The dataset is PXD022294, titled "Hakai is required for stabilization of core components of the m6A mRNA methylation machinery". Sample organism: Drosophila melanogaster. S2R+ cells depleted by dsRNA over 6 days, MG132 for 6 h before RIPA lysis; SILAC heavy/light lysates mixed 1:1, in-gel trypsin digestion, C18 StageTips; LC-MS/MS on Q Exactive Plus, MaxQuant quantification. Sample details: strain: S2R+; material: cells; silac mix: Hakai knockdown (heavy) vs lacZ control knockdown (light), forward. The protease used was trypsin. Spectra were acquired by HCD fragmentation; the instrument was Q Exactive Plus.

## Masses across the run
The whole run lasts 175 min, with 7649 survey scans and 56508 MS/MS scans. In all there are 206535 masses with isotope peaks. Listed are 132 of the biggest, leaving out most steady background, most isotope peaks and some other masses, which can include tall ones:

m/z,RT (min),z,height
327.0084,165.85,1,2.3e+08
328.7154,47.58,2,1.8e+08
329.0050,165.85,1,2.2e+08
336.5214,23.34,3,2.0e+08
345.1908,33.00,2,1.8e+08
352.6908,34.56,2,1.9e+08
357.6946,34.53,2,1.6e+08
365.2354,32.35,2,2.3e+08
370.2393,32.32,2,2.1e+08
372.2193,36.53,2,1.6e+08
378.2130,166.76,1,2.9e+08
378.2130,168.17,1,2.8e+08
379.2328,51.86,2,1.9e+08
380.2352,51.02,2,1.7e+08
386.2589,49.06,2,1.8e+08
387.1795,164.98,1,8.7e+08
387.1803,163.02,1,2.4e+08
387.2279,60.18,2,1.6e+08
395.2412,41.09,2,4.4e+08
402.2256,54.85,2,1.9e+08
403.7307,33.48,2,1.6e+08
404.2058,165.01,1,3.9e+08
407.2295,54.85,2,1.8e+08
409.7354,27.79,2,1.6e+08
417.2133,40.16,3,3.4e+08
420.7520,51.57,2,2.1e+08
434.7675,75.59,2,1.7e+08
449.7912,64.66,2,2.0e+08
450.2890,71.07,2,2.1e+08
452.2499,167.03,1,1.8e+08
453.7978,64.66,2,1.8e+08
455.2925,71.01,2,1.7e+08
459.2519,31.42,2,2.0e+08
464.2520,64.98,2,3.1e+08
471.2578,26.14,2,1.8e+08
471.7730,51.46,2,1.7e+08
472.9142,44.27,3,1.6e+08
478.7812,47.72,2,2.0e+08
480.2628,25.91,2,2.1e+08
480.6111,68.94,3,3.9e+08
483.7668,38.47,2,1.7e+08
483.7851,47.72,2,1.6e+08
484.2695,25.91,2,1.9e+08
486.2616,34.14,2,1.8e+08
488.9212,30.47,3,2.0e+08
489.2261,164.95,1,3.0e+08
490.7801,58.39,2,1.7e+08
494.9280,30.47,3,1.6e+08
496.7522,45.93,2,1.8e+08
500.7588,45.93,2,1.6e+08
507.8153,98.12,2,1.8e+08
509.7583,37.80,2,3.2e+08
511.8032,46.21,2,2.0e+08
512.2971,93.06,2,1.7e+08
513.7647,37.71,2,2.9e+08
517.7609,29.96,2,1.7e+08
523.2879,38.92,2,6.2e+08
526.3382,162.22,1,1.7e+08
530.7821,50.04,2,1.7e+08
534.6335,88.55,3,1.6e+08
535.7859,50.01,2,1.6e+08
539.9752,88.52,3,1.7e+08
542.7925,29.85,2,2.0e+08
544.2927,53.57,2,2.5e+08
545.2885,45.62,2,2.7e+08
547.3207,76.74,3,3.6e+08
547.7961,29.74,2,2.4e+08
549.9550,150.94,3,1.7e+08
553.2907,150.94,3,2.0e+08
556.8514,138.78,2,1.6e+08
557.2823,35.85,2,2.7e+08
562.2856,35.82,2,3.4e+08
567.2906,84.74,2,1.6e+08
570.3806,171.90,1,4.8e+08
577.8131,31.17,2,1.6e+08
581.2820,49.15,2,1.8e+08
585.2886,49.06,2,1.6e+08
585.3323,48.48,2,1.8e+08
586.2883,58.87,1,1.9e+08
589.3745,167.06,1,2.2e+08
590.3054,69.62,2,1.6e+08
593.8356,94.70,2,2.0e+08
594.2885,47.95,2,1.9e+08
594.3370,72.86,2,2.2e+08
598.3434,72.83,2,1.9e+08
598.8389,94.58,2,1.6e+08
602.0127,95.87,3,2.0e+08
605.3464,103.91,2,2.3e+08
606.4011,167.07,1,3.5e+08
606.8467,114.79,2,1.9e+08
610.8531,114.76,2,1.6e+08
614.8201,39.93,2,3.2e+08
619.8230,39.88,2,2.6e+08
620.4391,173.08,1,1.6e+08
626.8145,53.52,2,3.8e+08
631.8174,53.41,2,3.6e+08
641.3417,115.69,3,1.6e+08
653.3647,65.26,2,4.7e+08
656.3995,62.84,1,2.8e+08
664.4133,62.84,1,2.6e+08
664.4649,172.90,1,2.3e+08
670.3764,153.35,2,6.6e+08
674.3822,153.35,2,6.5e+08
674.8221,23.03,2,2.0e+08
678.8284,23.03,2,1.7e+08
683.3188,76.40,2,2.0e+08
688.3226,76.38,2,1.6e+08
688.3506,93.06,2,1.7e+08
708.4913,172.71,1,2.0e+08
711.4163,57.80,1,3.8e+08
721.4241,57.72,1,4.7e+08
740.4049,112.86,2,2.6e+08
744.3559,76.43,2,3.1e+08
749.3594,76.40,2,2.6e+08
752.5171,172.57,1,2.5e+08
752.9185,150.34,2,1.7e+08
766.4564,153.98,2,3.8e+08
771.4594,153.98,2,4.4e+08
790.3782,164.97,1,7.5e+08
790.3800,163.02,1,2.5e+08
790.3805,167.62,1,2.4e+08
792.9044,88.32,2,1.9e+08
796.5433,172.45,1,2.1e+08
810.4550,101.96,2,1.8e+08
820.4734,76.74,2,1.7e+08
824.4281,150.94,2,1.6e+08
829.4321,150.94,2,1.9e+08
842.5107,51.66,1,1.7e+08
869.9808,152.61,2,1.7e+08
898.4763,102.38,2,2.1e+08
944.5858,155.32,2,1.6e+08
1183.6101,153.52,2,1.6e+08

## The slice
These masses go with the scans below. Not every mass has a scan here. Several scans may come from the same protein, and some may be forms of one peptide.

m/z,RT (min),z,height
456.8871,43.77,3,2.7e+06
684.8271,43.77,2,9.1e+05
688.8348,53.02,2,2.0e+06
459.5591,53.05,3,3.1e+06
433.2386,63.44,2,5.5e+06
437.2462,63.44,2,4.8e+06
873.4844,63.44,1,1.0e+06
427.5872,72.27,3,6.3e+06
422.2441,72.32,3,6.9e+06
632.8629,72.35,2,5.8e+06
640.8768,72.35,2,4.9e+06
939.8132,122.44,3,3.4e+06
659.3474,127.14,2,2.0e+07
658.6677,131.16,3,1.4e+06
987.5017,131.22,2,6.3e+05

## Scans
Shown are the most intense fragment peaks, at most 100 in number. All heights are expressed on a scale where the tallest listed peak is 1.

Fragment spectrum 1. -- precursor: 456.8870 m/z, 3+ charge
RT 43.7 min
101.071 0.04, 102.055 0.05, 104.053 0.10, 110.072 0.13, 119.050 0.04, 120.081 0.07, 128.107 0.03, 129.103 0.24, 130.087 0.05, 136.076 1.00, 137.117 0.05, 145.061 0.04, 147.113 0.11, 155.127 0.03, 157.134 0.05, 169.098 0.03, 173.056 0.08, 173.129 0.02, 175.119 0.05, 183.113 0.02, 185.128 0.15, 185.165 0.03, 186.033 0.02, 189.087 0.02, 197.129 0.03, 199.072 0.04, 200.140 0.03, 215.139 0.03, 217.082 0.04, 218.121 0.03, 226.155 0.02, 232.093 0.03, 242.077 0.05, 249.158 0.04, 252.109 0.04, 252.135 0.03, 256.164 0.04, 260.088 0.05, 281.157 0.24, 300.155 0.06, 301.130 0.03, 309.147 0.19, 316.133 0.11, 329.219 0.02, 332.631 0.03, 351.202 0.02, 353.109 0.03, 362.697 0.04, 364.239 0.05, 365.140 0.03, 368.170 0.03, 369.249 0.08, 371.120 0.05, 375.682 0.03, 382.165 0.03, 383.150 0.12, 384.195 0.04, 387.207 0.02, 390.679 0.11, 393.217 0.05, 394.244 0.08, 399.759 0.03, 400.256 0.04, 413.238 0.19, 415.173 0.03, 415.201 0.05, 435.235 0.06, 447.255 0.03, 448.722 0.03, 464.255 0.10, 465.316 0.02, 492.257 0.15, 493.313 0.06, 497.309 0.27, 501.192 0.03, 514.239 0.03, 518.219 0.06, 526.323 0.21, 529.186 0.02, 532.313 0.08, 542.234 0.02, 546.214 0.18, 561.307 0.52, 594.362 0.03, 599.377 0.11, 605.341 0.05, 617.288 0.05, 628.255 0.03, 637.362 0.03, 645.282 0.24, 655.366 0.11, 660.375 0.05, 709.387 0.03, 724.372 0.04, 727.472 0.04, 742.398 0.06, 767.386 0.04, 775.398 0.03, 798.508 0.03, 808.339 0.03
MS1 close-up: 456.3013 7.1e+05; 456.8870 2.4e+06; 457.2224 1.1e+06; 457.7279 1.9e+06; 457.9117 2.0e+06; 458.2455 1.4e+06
Interpretation: MNHYVYPAM[Oxidation]VK [0.99]
Annotation: 136.076 -> immonium Y, 561.307 -> y5, 497.309 -> y5-CH4SO, 129.103 -> y1-H2O, 281.157 -> y5 2+, 645.282 -> b5, 546.214 -> b4, 110.072 -> immonium H, 383.150 -> b3, 316.133 -> internal PAM[Oxidation], 147.113 -> y1, 464.255 -> y4, 104.053 -> immonium M, 518.219 -> a4, 660.375 -> y6-CH4SO, 130.087 -> y1-NH3, 393.217 -> y3, 617.288 -> a5, 415.201 -> internal PAM[Oxidation]V, 724.372 -> y6, 400.256 -> y4-CH4SO, 249.158 -> y5-CH4SO 2+, 415.173 -> internal NHY, 628.255 -> b5-NH3, 514.239 -> internal NHYV, 808.339 -> b6, 365.140 -> b3-H2O, 329.219 -> y3-CH4SO, 529.186 -> b4-NH3

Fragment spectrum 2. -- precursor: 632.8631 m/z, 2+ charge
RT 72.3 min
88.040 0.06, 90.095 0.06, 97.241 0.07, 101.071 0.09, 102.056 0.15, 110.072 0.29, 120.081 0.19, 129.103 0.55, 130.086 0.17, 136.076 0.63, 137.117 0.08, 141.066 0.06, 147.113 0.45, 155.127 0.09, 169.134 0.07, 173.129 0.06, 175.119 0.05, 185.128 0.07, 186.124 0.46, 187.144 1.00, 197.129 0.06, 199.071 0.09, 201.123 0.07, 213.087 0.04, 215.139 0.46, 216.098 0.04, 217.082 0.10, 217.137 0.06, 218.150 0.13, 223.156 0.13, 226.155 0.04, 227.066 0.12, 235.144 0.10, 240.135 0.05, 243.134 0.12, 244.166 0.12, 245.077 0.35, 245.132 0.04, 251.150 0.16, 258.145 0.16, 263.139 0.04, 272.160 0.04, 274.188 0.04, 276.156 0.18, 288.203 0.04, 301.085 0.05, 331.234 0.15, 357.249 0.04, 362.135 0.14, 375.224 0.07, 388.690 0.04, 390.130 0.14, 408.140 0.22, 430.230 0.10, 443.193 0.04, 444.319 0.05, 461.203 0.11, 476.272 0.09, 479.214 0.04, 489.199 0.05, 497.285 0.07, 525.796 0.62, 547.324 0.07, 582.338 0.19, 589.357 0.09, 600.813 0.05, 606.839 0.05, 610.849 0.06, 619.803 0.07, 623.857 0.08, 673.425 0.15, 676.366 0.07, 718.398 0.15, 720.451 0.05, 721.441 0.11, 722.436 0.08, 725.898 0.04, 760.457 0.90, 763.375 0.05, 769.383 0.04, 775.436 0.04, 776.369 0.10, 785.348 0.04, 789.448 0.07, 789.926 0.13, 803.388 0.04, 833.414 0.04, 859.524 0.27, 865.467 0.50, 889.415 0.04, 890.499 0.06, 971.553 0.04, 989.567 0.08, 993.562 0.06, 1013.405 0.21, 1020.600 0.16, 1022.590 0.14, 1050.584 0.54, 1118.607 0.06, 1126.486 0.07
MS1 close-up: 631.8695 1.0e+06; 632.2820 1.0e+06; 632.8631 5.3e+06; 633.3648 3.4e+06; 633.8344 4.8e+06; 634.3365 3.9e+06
Interpretation: TLGKFELTVEK [0.99]
Annotation: 187.144 -> a2, 525.796 -> y9 2+, 129.103 -> y1-H2O, 1050.584 -> y9, 865.467 -> y7, 215.139 -> b2, 147.113 -> y1, 120.081 -> immonium F, 582.338 -> y10 2+, 276.156 -> y2, 130.086 -> y1-NH3, 258.145 -> y2-H2O, 102.056 -> immonium E, 718.398 -> y6, 244.166 -> a3, 476.272 -> y4, 589.357 -> y5, 623.857 -> prec-H2O 2+, 989.567 -> b9, 375.224 -> y3, 497.285 -> y8 2+, 547.324 -> b5, 676.366 -> b6, 789.448 -> b7, 197.129 -> b2-H2O, 993.562 -> y8, 890.499 -> b8, 1118.607 -> b10, 272.160 -> b3, 971.553 -> b9-H2O
Another precursor seems to contribute: EDYVSTQIIAK, charge 2, m/z 633.83; its peaks: 218.150 -> y2, 245.077 -> b2, 331.234 -> y3, 408.140 -> b3, 444.319 -> y4, 673.425 -> y6, 760.457 -> y7, 859.524 -> y8, 1022.590 -> y9

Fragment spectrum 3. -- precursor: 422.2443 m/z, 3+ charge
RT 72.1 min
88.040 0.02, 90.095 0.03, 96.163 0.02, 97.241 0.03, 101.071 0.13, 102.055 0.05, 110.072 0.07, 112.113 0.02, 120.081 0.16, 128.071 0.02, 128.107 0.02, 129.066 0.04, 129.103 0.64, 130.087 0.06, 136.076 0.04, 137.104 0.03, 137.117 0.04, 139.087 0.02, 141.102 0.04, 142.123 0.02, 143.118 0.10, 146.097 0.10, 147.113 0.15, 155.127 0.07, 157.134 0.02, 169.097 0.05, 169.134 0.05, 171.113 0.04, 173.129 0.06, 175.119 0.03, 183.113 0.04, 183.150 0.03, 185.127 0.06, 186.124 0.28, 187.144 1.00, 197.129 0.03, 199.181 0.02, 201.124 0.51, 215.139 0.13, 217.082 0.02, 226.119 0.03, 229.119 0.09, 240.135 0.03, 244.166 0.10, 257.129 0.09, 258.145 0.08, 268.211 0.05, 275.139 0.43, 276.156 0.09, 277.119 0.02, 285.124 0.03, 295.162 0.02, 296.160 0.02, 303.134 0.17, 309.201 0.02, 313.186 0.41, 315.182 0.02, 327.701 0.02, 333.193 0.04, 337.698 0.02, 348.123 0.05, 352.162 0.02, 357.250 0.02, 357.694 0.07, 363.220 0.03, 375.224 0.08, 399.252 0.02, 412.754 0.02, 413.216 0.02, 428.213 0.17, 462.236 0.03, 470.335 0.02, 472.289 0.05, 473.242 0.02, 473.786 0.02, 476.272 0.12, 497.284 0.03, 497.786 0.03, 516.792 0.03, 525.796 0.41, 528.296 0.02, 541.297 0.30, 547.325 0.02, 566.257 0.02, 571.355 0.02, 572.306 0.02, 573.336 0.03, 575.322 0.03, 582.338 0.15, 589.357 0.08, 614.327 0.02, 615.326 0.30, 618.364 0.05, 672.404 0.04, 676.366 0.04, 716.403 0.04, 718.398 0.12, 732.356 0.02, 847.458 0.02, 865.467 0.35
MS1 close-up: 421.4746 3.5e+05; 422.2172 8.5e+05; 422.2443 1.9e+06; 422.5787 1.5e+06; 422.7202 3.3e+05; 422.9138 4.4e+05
Same neutral mass as scan 2, in a different charge state and at about the same time. Shared peaks include that scan's y3, y4, y5, y6, y7, y8 2+, y9 2+ and y10 2+.
Interpretation: TLGKFELTVEK [0.99]
Annotation: 187.144 -> a2, 129.103 -> y1-H2O, 525.796 -> y9 2+, 865.467 -> y7, 120.081 -> immonium F, 147.113 -> y1, 582.338 -> y10 2+, 215.139 -> b2, 476.272 -> y4, 718.398 -> y6, 244.166 -> a3, 276.156 -> y2, 589.357 -> y5, 375.224 -> y3, 258.145 -> y2-H2O, 130.087 -> y1-NH3, 102.055 -> immonium E, 333.193 -> internal GKF, 676.366 -> b6, 497.786 -> y8 2+ 13C, 497.284 -> y8 2+, 516.792 -> y9-H2O 2+, 197.129 -> b2-H2O, 573.336 -> y10-H2O 2+, 462.236 -> internal GKFE, 847.458 -> y7-H2O, 547.325 -> b5

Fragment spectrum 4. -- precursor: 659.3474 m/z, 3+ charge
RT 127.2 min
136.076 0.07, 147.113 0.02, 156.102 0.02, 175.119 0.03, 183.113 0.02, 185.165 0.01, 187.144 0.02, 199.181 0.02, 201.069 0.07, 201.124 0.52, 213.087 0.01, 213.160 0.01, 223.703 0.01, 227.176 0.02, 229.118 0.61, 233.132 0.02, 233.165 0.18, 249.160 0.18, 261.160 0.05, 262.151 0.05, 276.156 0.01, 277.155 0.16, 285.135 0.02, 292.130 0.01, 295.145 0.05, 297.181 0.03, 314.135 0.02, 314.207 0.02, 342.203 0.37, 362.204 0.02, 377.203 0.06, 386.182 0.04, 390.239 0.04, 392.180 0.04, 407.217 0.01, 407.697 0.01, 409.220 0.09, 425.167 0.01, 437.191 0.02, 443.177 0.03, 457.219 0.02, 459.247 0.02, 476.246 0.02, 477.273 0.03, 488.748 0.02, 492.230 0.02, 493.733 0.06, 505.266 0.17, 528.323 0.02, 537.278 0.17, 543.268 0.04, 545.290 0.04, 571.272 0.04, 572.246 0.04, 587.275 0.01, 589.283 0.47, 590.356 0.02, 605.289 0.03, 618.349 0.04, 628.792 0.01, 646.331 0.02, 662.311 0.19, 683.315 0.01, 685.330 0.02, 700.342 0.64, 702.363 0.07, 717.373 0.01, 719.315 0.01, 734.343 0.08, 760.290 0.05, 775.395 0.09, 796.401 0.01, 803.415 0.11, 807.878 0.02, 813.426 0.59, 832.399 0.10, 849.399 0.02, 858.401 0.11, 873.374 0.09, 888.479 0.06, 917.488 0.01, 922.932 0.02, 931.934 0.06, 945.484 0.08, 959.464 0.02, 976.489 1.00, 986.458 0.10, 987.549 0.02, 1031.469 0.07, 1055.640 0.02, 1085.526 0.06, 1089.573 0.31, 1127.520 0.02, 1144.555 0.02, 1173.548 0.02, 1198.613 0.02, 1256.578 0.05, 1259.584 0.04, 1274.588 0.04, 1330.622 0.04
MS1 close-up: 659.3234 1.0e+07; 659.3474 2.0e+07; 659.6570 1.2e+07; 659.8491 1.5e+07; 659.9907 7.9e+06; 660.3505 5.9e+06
Interpretation: GHFSDSEILVLLGENGTGK selected as M+3 [0.90]
Annotation: 662.311 -> y7, 986.458 -> b9, 873.374 -> b8, 775.395 -> y8, 1085.526 -> b10, 493.733 -> b9 2+, 888.479 -> y9, 760.290 -> b7, 543.268 -> b10 2+, 605.289 -> y6, 987.549 -> y10, 1198.613 -> b11, 437.191 -> b8 2+, 147.113 -> y1, 476.246 -> y5, 362.204 -> y4, 587.275 -> y6-H2O

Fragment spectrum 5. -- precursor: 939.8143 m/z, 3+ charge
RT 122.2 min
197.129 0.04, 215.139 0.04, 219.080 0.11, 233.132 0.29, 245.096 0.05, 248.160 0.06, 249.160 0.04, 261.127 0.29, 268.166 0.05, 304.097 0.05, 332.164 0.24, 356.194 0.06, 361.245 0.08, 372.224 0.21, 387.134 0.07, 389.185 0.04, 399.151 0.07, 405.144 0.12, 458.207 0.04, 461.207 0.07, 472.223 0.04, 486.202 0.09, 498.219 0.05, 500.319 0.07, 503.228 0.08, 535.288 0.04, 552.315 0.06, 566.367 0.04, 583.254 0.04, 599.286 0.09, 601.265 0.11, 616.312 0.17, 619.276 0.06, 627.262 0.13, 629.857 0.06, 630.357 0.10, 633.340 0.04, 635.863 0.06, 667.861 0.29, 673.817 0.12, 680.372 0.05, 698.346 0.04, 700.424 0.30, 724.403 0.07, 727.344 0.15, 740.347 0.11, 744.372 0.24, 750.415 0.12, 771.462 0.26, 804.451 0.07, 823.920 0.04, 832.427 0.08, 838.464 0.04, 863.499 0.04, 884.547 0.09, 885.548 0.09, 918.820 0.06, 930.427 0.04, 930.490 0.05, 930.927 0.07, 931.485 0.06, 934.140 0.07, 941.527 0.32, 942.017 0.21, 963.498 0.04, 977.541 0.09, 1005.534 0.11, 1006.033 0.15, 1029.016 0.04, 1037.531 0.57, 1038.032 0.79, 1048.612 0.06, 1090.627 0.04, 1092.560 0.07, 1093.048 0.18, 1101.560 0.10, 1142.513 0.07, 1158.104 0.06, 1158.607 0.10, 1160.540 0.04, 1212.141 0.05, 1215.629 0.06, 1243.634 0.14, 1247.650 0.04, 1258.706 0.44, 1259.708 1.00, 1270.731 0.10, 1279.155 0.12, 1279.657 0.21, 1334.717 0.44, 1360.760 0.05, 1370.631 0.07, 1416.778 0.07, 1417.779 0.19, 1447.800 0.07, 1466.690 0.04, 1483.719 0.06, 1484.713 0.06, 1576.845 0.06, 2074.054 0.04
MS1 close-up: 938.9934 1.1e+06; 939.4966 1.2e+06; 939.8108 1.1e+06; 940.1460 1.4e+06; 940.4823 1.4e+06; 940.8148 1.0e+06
Interpretation: M[Oxidation]LAGNLQPDGEVELPM[Oxidation]LNISYKPQK [0.99]
Annotation: 1038.032 -> y18 2+ 13C, 1037.531 -> y18 2+, 1334.717 -> y11, 261.127 -> b2, 667.861 -> y11 2+, 233.132 -> a2, 332.164 -> b3, 744.372 -> b7, 372.224 -> y3, 1279.657 -> y23 2+ 13C, 1093.048 -> y19-NH3 2+, 616.312 -> b6, 1006.033 -> y18-CH4SO 2+ 13C, 727.344 -> b7-NH3, 1243.634 -> y22 2+, 627.262 -> internal PDGEVE, 750.415 -> y6, 1279.155 -> y23 2+, 1005.534 -> y18-CH4SO 2+, 1158.607 -> y20 2+ 13C, 1101.560 -> y19 2+, 977.541 -> y8, 599.286 -> b6-NH3, 486.202 -> b5-NH3, 503.228 -> b5, 1447.800 -> y12, 724.403 -> y12 2+, 1370.631 -> b13, 399.151 -> internal PDGE, 500.319 -> y4, 1142.513 -> b11, 1092.560 -> y19-H2O 2+, 934.140 -> prec-NH3 3+, 635.863 -> y11-CH4SO 2+, 1576.845 -> y13, 1484.713 -> b14 13C, 931.485 -> y16 2+, 1158.104 -> y20 2+, 356.194 -> internal NLQ, 1483.719 -> b14, 552.315 -> b6-CH4SO, 498.219 -> internal PDGEV, 680.372 -> b7-CH4SO, 245.096 -> internal PM[Oxidation], 268.166 -> b3-CH4SO, 472.223 -> internal PM[Oxidation]LN, 1090.627 -> y9, 838.464 -> y14 2+, 863.499 -> y7, 197.129 -> b2-CH4SO, 2074.054 -> y18, 1466.690 -> b14-NH3, 389.185 -> b4, 1029.016 -> y18-NH3 2+

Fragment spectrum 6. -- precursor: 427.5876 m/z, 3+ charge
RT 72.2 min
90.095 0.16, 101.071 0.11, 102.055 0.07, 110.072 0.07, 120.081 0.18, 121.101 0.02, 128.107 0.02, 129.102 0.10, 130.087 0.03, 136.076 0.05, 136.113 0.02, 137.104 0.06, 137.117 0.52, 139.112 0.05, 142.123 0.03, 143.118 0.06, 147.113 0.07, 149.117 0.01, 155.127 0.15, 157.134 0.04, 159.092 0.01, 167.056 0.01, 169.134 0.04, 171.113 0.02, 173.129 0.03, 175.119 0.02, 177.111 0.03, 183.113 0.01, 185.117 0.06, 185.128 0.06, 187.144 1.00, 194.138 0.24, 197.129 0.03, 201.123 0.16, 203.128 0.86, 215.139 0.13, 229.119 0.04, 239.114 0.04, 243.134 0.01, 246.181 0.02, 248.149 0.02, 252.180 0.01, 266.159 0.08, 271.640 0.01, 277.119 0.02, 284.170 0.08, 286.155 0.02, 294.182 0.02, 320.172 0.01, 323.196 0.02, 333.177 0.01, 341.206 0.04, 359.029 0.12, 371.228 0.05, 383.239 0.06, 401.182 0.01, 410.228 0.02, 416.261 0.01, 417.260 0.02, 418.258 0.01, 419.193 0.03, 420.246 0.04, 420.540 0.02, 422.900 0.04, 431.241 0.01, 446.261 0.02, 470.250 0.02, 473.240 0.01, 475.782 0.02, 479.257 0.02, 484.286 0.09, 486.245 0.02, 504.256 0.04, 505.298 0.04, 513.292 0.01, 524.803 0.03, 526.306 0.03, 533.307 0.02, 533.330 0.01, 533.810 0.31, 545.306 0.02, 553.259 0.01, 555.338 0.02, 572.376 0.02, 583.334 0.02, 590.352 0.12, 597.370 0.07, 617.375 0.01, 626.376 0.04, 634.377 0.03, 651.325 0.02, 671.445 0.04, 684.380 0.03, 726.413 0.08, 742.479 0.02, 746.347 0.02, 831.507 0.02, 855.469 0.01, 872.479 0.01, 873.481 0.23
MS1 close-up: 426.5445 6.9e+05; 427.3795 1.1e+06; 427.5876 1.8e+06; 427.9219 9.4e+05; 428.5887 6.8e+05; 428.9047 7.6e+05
Relative to scan 2, this peptide measures about 16.03 Da heavier. Shared peaks include scan 2's b2. Moved by the same mass, divided by the ion's charge: scan 2's y8 2+ to 505.298, y9 2+ to 533.810, y10 2+ to 590.352.
Interpretation: TLGK[Label:13C(6)15N(2)]FELTVEK[Label:13C(6)15N(2)] [0.99]
Annotation: 187.144 -> a2, 137.117 -> y1-H2O, 533.810 -> y9 2+, 873.481 -> y7, 120.081 -> immonium F, 155.127 -> y1, 215.139 -> b2, 590.352 -> y10 2+, 484.286 -> y4, 726.413 -> y6, 284.170 -> y2, 266.159 -> y2-H2O, 102.055 -> immonium E, 597.370 -> y5, 383.239 -> y3, 505.298 -> y8 2+, 341.206 -> internal GK[Label:13C(6)15N(2)]F, 197.129 -> b2-H2O, 684.380 -> b6, 524.803 -> y9-H2O 2+, 470.250 -> internal GK[Label:13C(6)15N(2)]FE, 555.338 -> b5, 855.469 -> y7-H2O

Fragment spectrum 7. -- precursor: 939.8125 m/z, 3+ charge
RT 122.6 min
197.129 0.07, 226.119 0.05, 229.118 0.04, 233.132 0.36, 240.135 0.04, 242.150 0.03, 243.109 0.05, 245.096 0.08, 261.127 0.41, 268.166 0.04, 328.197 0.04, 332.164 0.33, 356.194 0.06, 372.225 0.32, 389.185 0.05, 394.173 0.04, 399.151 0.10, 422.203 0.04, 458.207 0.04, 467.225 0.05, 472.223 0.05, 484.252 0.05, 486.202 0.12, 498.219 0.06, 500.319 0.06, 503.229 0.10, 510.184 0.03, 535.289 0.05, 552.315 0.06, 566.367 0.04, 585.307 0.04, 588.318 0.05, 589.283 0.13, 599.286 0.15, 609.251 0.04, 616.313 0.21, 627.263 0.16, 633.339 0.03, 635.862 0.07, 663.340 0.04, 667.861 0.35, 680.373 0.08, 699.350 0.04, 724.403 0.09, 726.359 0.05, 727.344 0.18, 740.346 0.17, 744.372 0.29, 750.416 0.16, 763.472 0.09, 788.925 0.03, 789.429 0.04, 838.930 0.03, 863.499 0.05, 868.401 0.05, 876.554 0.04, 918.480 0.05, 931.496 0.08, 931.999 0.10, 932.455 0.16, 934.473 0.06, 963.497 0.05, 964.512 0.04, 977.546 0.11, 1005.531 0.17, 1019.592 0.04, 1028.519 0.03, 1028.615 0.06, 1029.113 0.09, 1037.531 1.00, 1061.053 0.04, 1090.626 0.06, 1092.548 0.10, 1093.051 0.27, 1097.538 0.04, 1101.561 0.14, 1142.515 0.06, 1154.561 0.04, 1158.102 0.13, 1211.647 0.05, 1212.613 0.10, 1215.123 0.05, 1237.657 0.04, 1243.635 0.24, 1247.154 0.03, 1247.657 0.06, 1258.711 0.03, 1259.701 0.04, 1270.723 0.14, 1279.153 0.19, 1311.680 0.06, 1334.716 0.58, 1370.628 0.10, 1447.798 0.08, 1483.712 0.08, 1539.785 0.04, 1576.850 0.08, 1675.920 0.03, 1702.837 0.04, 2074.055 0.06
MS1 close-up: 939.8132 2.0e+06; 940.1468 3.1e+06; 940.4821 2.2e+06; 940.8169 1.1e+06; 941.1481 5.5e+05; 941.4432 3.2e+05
The same precursor as scan 5 and at about the same time. The peaks in common include scan 5's y13, y16 2+, y18, y18 2+, y19 2+, y20 2+, y22 2+ and y23 2+.
Interpretation: M[Oxidation]LAGNLQPDGEVELPM[Oxidation]LNISYKPQK [0.99]
Annotation: 1037.531 -> y18 2+, 1334.716 -> y11, 261.127 -> b2, 233.132 -> a2, 667.861 -> y11 2+, 332.164 -> b3, 372.225 -> y3, 744.372 -> b7, 1093.051 -> y19-NH3 2+, 1243.635 -> y22 2+, 616.313 -> b6, 1279.153 -> y23 2+, 727.344 -> b7-NH3, 1005.531 -> y18-CH4SO 2+, 750.416 -> y6, 627.263 -> internal PDGEVE, 599.286 -> b6-NH3, 1101.561 -> y19 2+, 1270.723 -> y11-CH4SO, 1158.102 -> y20 2+, 486.202 -> b5-NH3, 977.546 -> y8, 931.999 -> y16 2+ 13C, 399.151 -> internal PDGE, 503.229 -> b5, 1092.548 -> y19-H2O 2+, 1370.628 -> b13, 724.403 -> y12 2+, 1447.798 -> y12, 245.096 -> internal PM[Oxidation], 680.373 -> b7-CH4SO, 1483.712 -> b14, 931.496 -> y16 2+, 1576.850 -> y13, 197.129 -> b2-CH4SO, 635.862 -> y11-CH4SO 2+, 1090.626 -> y9, 498.219 -> internal PDGEV, 552.315 -> b6-CH4SO, 500.319 -> y4, 1142.515 -> b11, 356.194 -> internal NLQ, 2074.055 -> y18, 1247.657 -> y23-CH4SO 2+ 13C, 863.499 -> y7, 243.109 -> internal AGN, 1215.123 -> y21 2+, 226.119 -> internal QP, 472.223 -> internal PM[Oxidation]LN, 726.359 -> b7-H2O, 389.185 -> b4, 588.318 -> a6, 918.480 -> prec-CH4SO 3+, 585.307 -> internal PM[Oxidation]LNI, 229.118 -> internal EV, 268.166 -> b3-CH4SO, 1237.657 -> y10, 789.429 -> y13 2+ 13C, 1675.920 -> y14, 788.925 -> y13 2+, 1247.154 -> y23-CH4SO 2+, 242.150 -> y4-NH3 2+, 1028.519 -> y18-H2O 2+

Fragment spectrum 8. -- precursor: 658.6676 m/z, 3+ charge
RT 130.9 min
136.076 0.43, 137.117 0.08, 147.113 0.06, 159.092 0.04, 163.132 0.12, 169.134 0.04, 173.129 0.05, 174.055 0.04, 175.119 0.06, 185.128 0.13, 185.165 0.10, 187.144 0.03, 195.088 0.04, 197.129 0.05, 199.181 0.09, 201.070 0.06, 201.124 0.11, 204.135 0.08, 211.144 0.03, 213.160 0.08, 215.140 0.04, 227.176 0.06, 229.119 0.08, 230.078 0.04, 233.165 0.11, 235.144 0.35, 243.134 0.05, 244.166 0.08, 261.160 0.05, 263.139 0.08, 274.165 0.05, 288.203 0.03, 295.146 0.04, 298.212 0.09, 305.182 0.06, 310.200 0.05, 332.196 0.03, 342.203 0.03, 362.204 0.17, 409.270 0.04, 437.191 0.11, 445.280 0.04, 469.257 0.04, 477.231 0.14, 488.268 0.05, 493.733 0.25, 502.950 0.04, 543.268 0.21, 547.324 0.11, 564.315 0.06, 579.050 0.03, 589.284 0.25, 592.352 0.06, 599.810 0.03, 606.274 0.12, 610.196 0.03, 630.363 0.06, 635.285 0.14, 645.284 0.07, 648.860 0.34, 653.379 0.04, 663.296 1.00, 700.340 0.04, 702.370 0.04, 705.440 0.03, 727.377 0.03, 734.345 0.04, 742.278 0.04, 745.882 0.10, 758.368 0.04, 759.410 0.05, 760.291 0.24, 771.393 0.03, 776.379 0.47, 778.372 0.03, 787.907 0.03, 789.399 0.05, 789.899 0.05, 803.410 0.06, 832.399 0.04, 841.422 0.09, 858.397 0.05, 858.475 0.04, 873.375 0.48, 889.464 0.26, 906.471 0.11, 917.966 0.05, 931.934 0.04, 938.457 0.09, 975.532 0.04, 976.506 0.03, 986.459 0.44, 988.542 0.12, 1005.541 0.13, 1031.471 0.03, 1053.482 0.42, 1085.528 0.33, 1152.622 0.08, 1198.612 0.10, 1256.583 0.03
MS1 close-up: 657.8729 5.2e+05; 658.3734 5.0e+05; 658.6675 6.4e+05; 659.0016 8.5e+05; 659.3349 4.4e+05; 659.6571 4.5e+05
Interpretation: GHFSDSEILVLLGEN[Deamidated]GTGK [0.99]
Annotation: 663.296 -> y7, 873.375 -> b8, 776.379 -> y8, 986.459 -> b9, 1085.528 -> b10, 889.464 -> y9, 493.733 -> b9 2+, 760.291 -> b7, 543.268 -> b10 2+, 362.204 -> y4, 477.231 -> y5, 606.274 -> y6, 437.191 -> b8 2+, 1198.612 -> b11, 185.165 -> internal LV-CO, 199.181 -> internal IL-CO, 204.135 -> y2, 213.160 -> internal LV, 645.284 -> y7-H2O, 147.113 -> y1, 227.176 -> internal IL, 305.182 -> y3, 243.134 -> internal EI, 742.278 -> b7-H2O, 215.140 -> internal EI-CO, 195.088 -> b2, 758.368 -> y8-H2O, 599.810 -> b11 2+

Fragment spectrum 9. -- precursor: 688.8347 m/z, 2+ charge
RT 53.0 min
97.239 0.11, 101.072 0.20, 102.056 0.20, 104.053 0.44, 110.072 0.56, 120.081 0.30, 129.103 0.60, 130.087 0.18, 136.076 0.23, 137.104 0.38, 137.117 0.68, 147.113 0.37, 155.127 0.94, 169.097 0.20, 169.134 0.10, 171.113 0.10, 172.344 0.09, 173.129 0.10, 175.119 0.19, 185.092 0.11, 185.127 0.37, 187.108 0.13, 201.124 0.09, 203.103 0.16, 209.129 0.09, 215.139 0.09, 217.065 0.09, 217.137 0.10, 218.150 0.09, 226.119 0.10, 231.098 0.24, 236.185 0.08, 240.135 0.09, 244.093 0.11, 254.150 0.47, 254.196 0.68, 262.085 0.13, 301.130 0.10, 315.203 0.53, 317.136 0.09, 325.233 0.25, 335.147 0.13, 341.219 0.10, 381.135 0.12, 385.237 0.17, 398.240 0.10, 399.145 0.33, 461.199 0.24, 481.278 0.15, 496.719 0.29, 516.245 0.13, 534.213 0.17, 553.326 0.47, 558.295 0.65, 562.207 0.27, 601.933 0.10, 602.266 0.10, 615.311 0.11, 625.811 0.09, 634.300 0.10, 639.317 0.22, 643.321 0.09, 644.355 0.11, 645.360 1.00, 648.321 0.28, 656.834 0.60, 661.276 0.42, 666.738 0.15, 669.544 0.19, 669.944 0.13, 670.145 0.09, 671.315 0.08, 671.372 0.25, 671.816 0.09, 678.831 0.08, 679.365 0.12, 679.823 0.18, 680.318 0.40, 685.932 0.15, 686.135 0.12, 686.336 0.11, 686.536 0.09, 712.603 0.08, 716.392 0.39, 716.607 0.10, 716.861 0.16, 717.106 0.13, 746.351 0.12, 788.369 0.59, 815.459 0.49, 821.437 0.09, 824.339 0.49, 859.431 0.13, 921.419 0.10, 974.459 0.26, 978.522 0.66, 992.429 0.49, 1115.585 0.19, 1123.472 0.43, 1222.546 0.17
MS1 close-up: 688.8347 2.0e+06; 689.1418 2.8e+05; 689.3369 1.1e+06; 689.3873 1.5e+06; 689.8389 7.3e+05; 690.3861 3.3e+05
Interpretation: M[Oxidation]NHYVYPAMVK[Label:13C(6)15N(2)] [0.99]
Annotation: 155.127 -> y1, 254.196 -> y2, 137.117 -> y1-H2O, 978.522 -> y8, 558.295 -> y9 2+, 656.834 -> prec-CH4SO 2+, 110.072 -> immonium H, 815.459 -> y7, 824.339 -> b6, 992.429 -> b8, 553.326 -> y5, 104.053 -> immonium M, 1123.472 -> b9, 661.276 -> b5, 680.318 -> prec-NH3 2+, 716.392 -> y6, 399.145 -> b3, 496.719 -> b8 2+, 562.207 -> b4, 461.199 -> b7 2+, 136.076 -> immonium Y, 169.097 -> internal PA, 1115.585 -> y9, 679.823 -> prec-H2O 2+, 385.237 -> y3, 1222.546 -> b10, 534.213 -> a4, 335.147 -> b3-CH4SO, 262.085 -> b2, 381.135 -> b3-H2O, 615.311 -> y10 2+, 301.130 -> internal HY, 236.185 -> y2-H2O

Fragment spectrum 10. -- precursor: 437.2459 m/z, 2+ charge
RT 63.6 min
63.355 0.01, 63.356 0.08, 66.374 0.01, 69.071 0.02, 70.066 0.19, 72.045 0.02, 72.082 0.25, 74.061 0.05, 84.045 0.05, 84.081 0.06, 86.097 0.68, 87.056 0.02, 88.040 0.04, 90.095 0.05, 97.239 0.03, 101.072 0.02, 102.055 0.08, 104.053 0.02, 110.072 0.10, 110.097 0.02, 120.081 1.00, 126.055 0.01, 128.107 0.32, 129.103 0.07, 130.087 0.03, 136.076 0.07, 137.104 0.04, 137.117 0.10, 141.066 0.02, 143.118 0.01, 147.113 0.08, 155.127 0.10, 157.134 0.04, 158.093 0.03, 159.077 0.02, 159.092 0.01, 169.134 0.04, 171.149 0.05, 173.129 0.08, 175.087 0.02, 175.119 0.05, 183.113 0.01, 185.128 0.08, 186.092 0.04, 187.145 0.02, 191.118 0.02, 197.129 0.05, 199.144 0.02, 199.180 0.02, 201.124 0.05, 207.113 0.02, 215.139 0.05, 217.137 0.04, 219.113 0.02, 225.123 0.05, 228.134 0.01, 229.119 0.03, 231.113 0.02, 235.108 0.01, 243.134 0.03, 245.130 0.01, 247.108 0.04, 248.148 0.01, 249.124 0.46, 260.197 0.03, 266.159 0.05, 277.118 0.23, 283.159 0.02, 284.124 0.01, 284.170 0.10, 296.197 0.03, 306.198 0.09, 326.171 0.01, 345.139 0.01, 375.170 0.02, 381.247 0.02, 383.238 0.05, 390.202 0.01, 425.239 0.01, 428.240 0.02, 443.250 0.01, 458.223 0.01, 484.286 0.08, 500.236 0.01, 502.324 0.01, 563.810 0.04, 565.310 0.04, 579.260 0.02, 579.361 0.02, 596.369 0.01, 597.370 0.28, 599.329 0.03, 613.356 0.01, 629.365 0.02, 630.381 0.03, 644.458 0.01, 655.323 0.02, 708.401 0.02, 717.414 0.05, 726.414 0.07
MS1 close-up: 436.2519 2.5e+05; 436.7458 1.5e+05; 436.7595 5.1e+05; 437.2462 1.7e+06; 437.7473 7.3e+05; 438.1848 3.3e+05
Compared with scan 6, this peptide measures about 407.26 Da lighter. Shared peaks include that scan's y1, y2, y3, y4, y5 and y6. Moved by the same mass: that scan's b6 to 277.118 (b2 here).
Interpretation: FELTVEK[Label:13C(6)15N(2)] [0.99]
Annotation: 120.081 -> immonium F, 86.097 -> immonium L/I, 249.124 -> a2, 597.370 -> y5, 72.082 -> immonium V, 277.118 -> b2, 137.117 -> y1-H2O, 155.127 -> y1, 284.170 -> y2, 484.286 -> y4, 102.055 -> immonium E, 173.129 -> internal TV-CO, 726.414 -> y6, 266.159 -> y2-H2O, 383.238 -> y3, 201.124 -> internal TV, 215.139 -> internal LT, 225.123 -> internal EL-H2O, 197.129 -> internal LT-H2O, 74.061 -> immonium T, 84.045 -> immonium E-H2O, 243.134 -> internal EL, 229.119 -> internal VE, 579.361 -> y5-H2O, 708.401 -> y6-H2O, 187.145 -> internal LT-CO, 428.240 -> prec-H2O 2+, 443.250 -> internal ELTV, 390.202 -> b3, 183.113 -> internal TV-H2O

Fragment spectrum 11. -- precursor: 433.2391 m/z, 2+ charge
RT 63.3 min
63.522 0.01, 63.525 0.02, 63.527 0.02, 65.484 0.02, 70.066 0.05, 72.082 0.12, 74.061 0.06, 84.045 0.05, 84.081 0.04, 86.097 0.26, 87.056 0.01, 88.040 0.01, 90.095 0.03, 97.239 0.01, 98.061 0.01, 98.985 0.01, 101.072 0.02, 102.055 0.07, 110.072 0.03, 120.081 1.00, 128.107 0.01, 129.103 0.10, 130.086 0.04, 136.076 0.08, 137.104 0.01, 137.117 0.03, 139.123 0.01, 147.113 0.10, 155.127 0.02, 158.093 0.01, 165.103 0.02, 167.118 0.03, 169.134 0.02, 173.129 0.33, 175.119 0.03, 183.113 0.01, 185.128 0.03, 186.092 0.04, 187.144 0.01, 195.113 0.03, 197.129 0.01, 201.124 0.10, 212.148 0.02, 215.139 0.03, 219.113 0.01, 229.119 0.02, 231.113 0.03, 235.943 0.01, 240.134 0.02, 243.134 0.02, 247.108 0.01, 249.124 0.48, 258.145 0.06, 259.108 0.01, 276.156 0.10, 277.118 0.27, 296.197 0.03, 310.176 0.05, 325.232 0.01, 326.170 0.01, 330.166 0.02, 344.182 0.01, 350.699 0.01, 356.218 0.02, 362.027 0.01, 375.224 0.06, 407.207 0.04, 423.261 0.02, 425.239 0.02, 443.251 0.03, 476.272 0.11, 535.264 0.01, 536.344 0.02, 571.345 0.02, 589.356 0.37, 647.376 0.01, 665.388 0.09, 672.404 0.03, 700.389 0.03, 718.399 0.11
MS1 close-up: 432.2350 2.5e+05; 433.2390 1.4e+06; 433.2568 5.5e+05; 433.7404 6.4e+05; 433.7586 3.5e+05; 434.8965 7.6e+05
Against scan 10, this peptide measures about 8.01 Da lighter. The peaks in common include that scan's b2. Shifted by that mass: scan 10's y1 to 147.113, y2 to 276.156, y3 to 375.224, y4 to 476.272, y5 to 589.356.
Interpretation: FELTVEK [0.99]
Annotation: 120.081 -> immonium F, 249.124 -> a2, 589.356 -> y5, 173.129 -> internal TV-CO, 277.118 -> b2, 86.097 -> immonium L/I, 72.082 -> immonium V, 476.272 -> y4, 718.399 -> y6, 276.156 -> y2, 201.124 -> internal TV, 147.113 -> y1, 129.103 -> y1-H2O, 102.055 -> immonium E, 375.224 -> y3, 258.145 -> y2-H2O, 74.061 -> immonium T, 84.045 -> immonium E-H2O, 84.081 -> immonium K-NH3, 130.086 -> y1-NH3, 700.389 -> y6-H2O, 443.251 -> internal ELTV, 215.139 -> internal LT, 330.166 -> internal TVE, 229.119 -> internal VE, 243.134 -> internal EL, 571.345 -> y5-H2O, 197.129 -> internal LT-H2O, 183.113 -> internal TV-H2O, 187.144 -> internal LT-CO, 344.182 -> internal ELT, 326.170 -> internal ELT-H2O, 259.108 -> b2-H2O, 350.699 -> y6-H2O 2+

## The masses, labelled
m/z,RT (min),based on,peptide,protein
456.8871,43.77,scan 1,MNHYVYPAM[Oxidation]VK,pix
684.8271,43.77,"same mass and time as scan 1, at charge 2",MNHYVYPAM[Oxidation]VK,pix
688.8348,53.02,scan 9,M[Oxidation]NHYVYPAMVK[Label:13C(6)15N(2)],pix
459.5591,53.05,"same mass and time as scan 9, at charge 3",M[Oxidation]NHYVYPAMVK[Label:13C(6)15N(2)],pix
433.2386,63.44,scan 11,FELTVEK,pix
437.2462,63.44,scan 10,FELTVEK[Label:13C(6)15N(2)],pix
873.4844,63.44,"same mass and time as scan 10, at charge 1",FELTVEK[Label:13C(6)15N(2)],pix
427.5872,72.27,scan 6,TLGK[Label:13C(6)15N(2)]FELTVEK[Label:13C(6)15N(2)],pix
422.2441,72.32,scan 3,TLGKFELTVEK,pix
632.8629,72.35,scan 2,TLGKFELTVEK,pix
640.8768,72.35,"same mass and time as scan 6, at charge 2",TLGK[Label:13C(6)15N(2)]FELTVEK[Label:13C(6)15N(2)],pix
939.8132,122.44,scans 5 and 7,M[Oxidation]LAGNLQPDGEVELPM[Oxidation]LNISYKPQK,pix
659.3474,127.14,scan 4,GHFSDSEILVLLGENGTGK selected as M+3,pix
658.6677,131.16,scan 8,GHFSDSEILVLLGEN[Deamidated]GTGK,pix
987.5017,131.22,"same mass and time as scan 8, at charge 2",GHFSDSEILVLLGEN[Deamidated]GTGK,pix

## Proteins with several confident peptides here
- Scans 1, 2, 3, 4, 5, 6, 7, 8, 9, 10 and 11: 5 peptides of Protein Pixie (pix, Q9VSS1). These scans cover residues 353-393 and 399-423 of its 611 residues.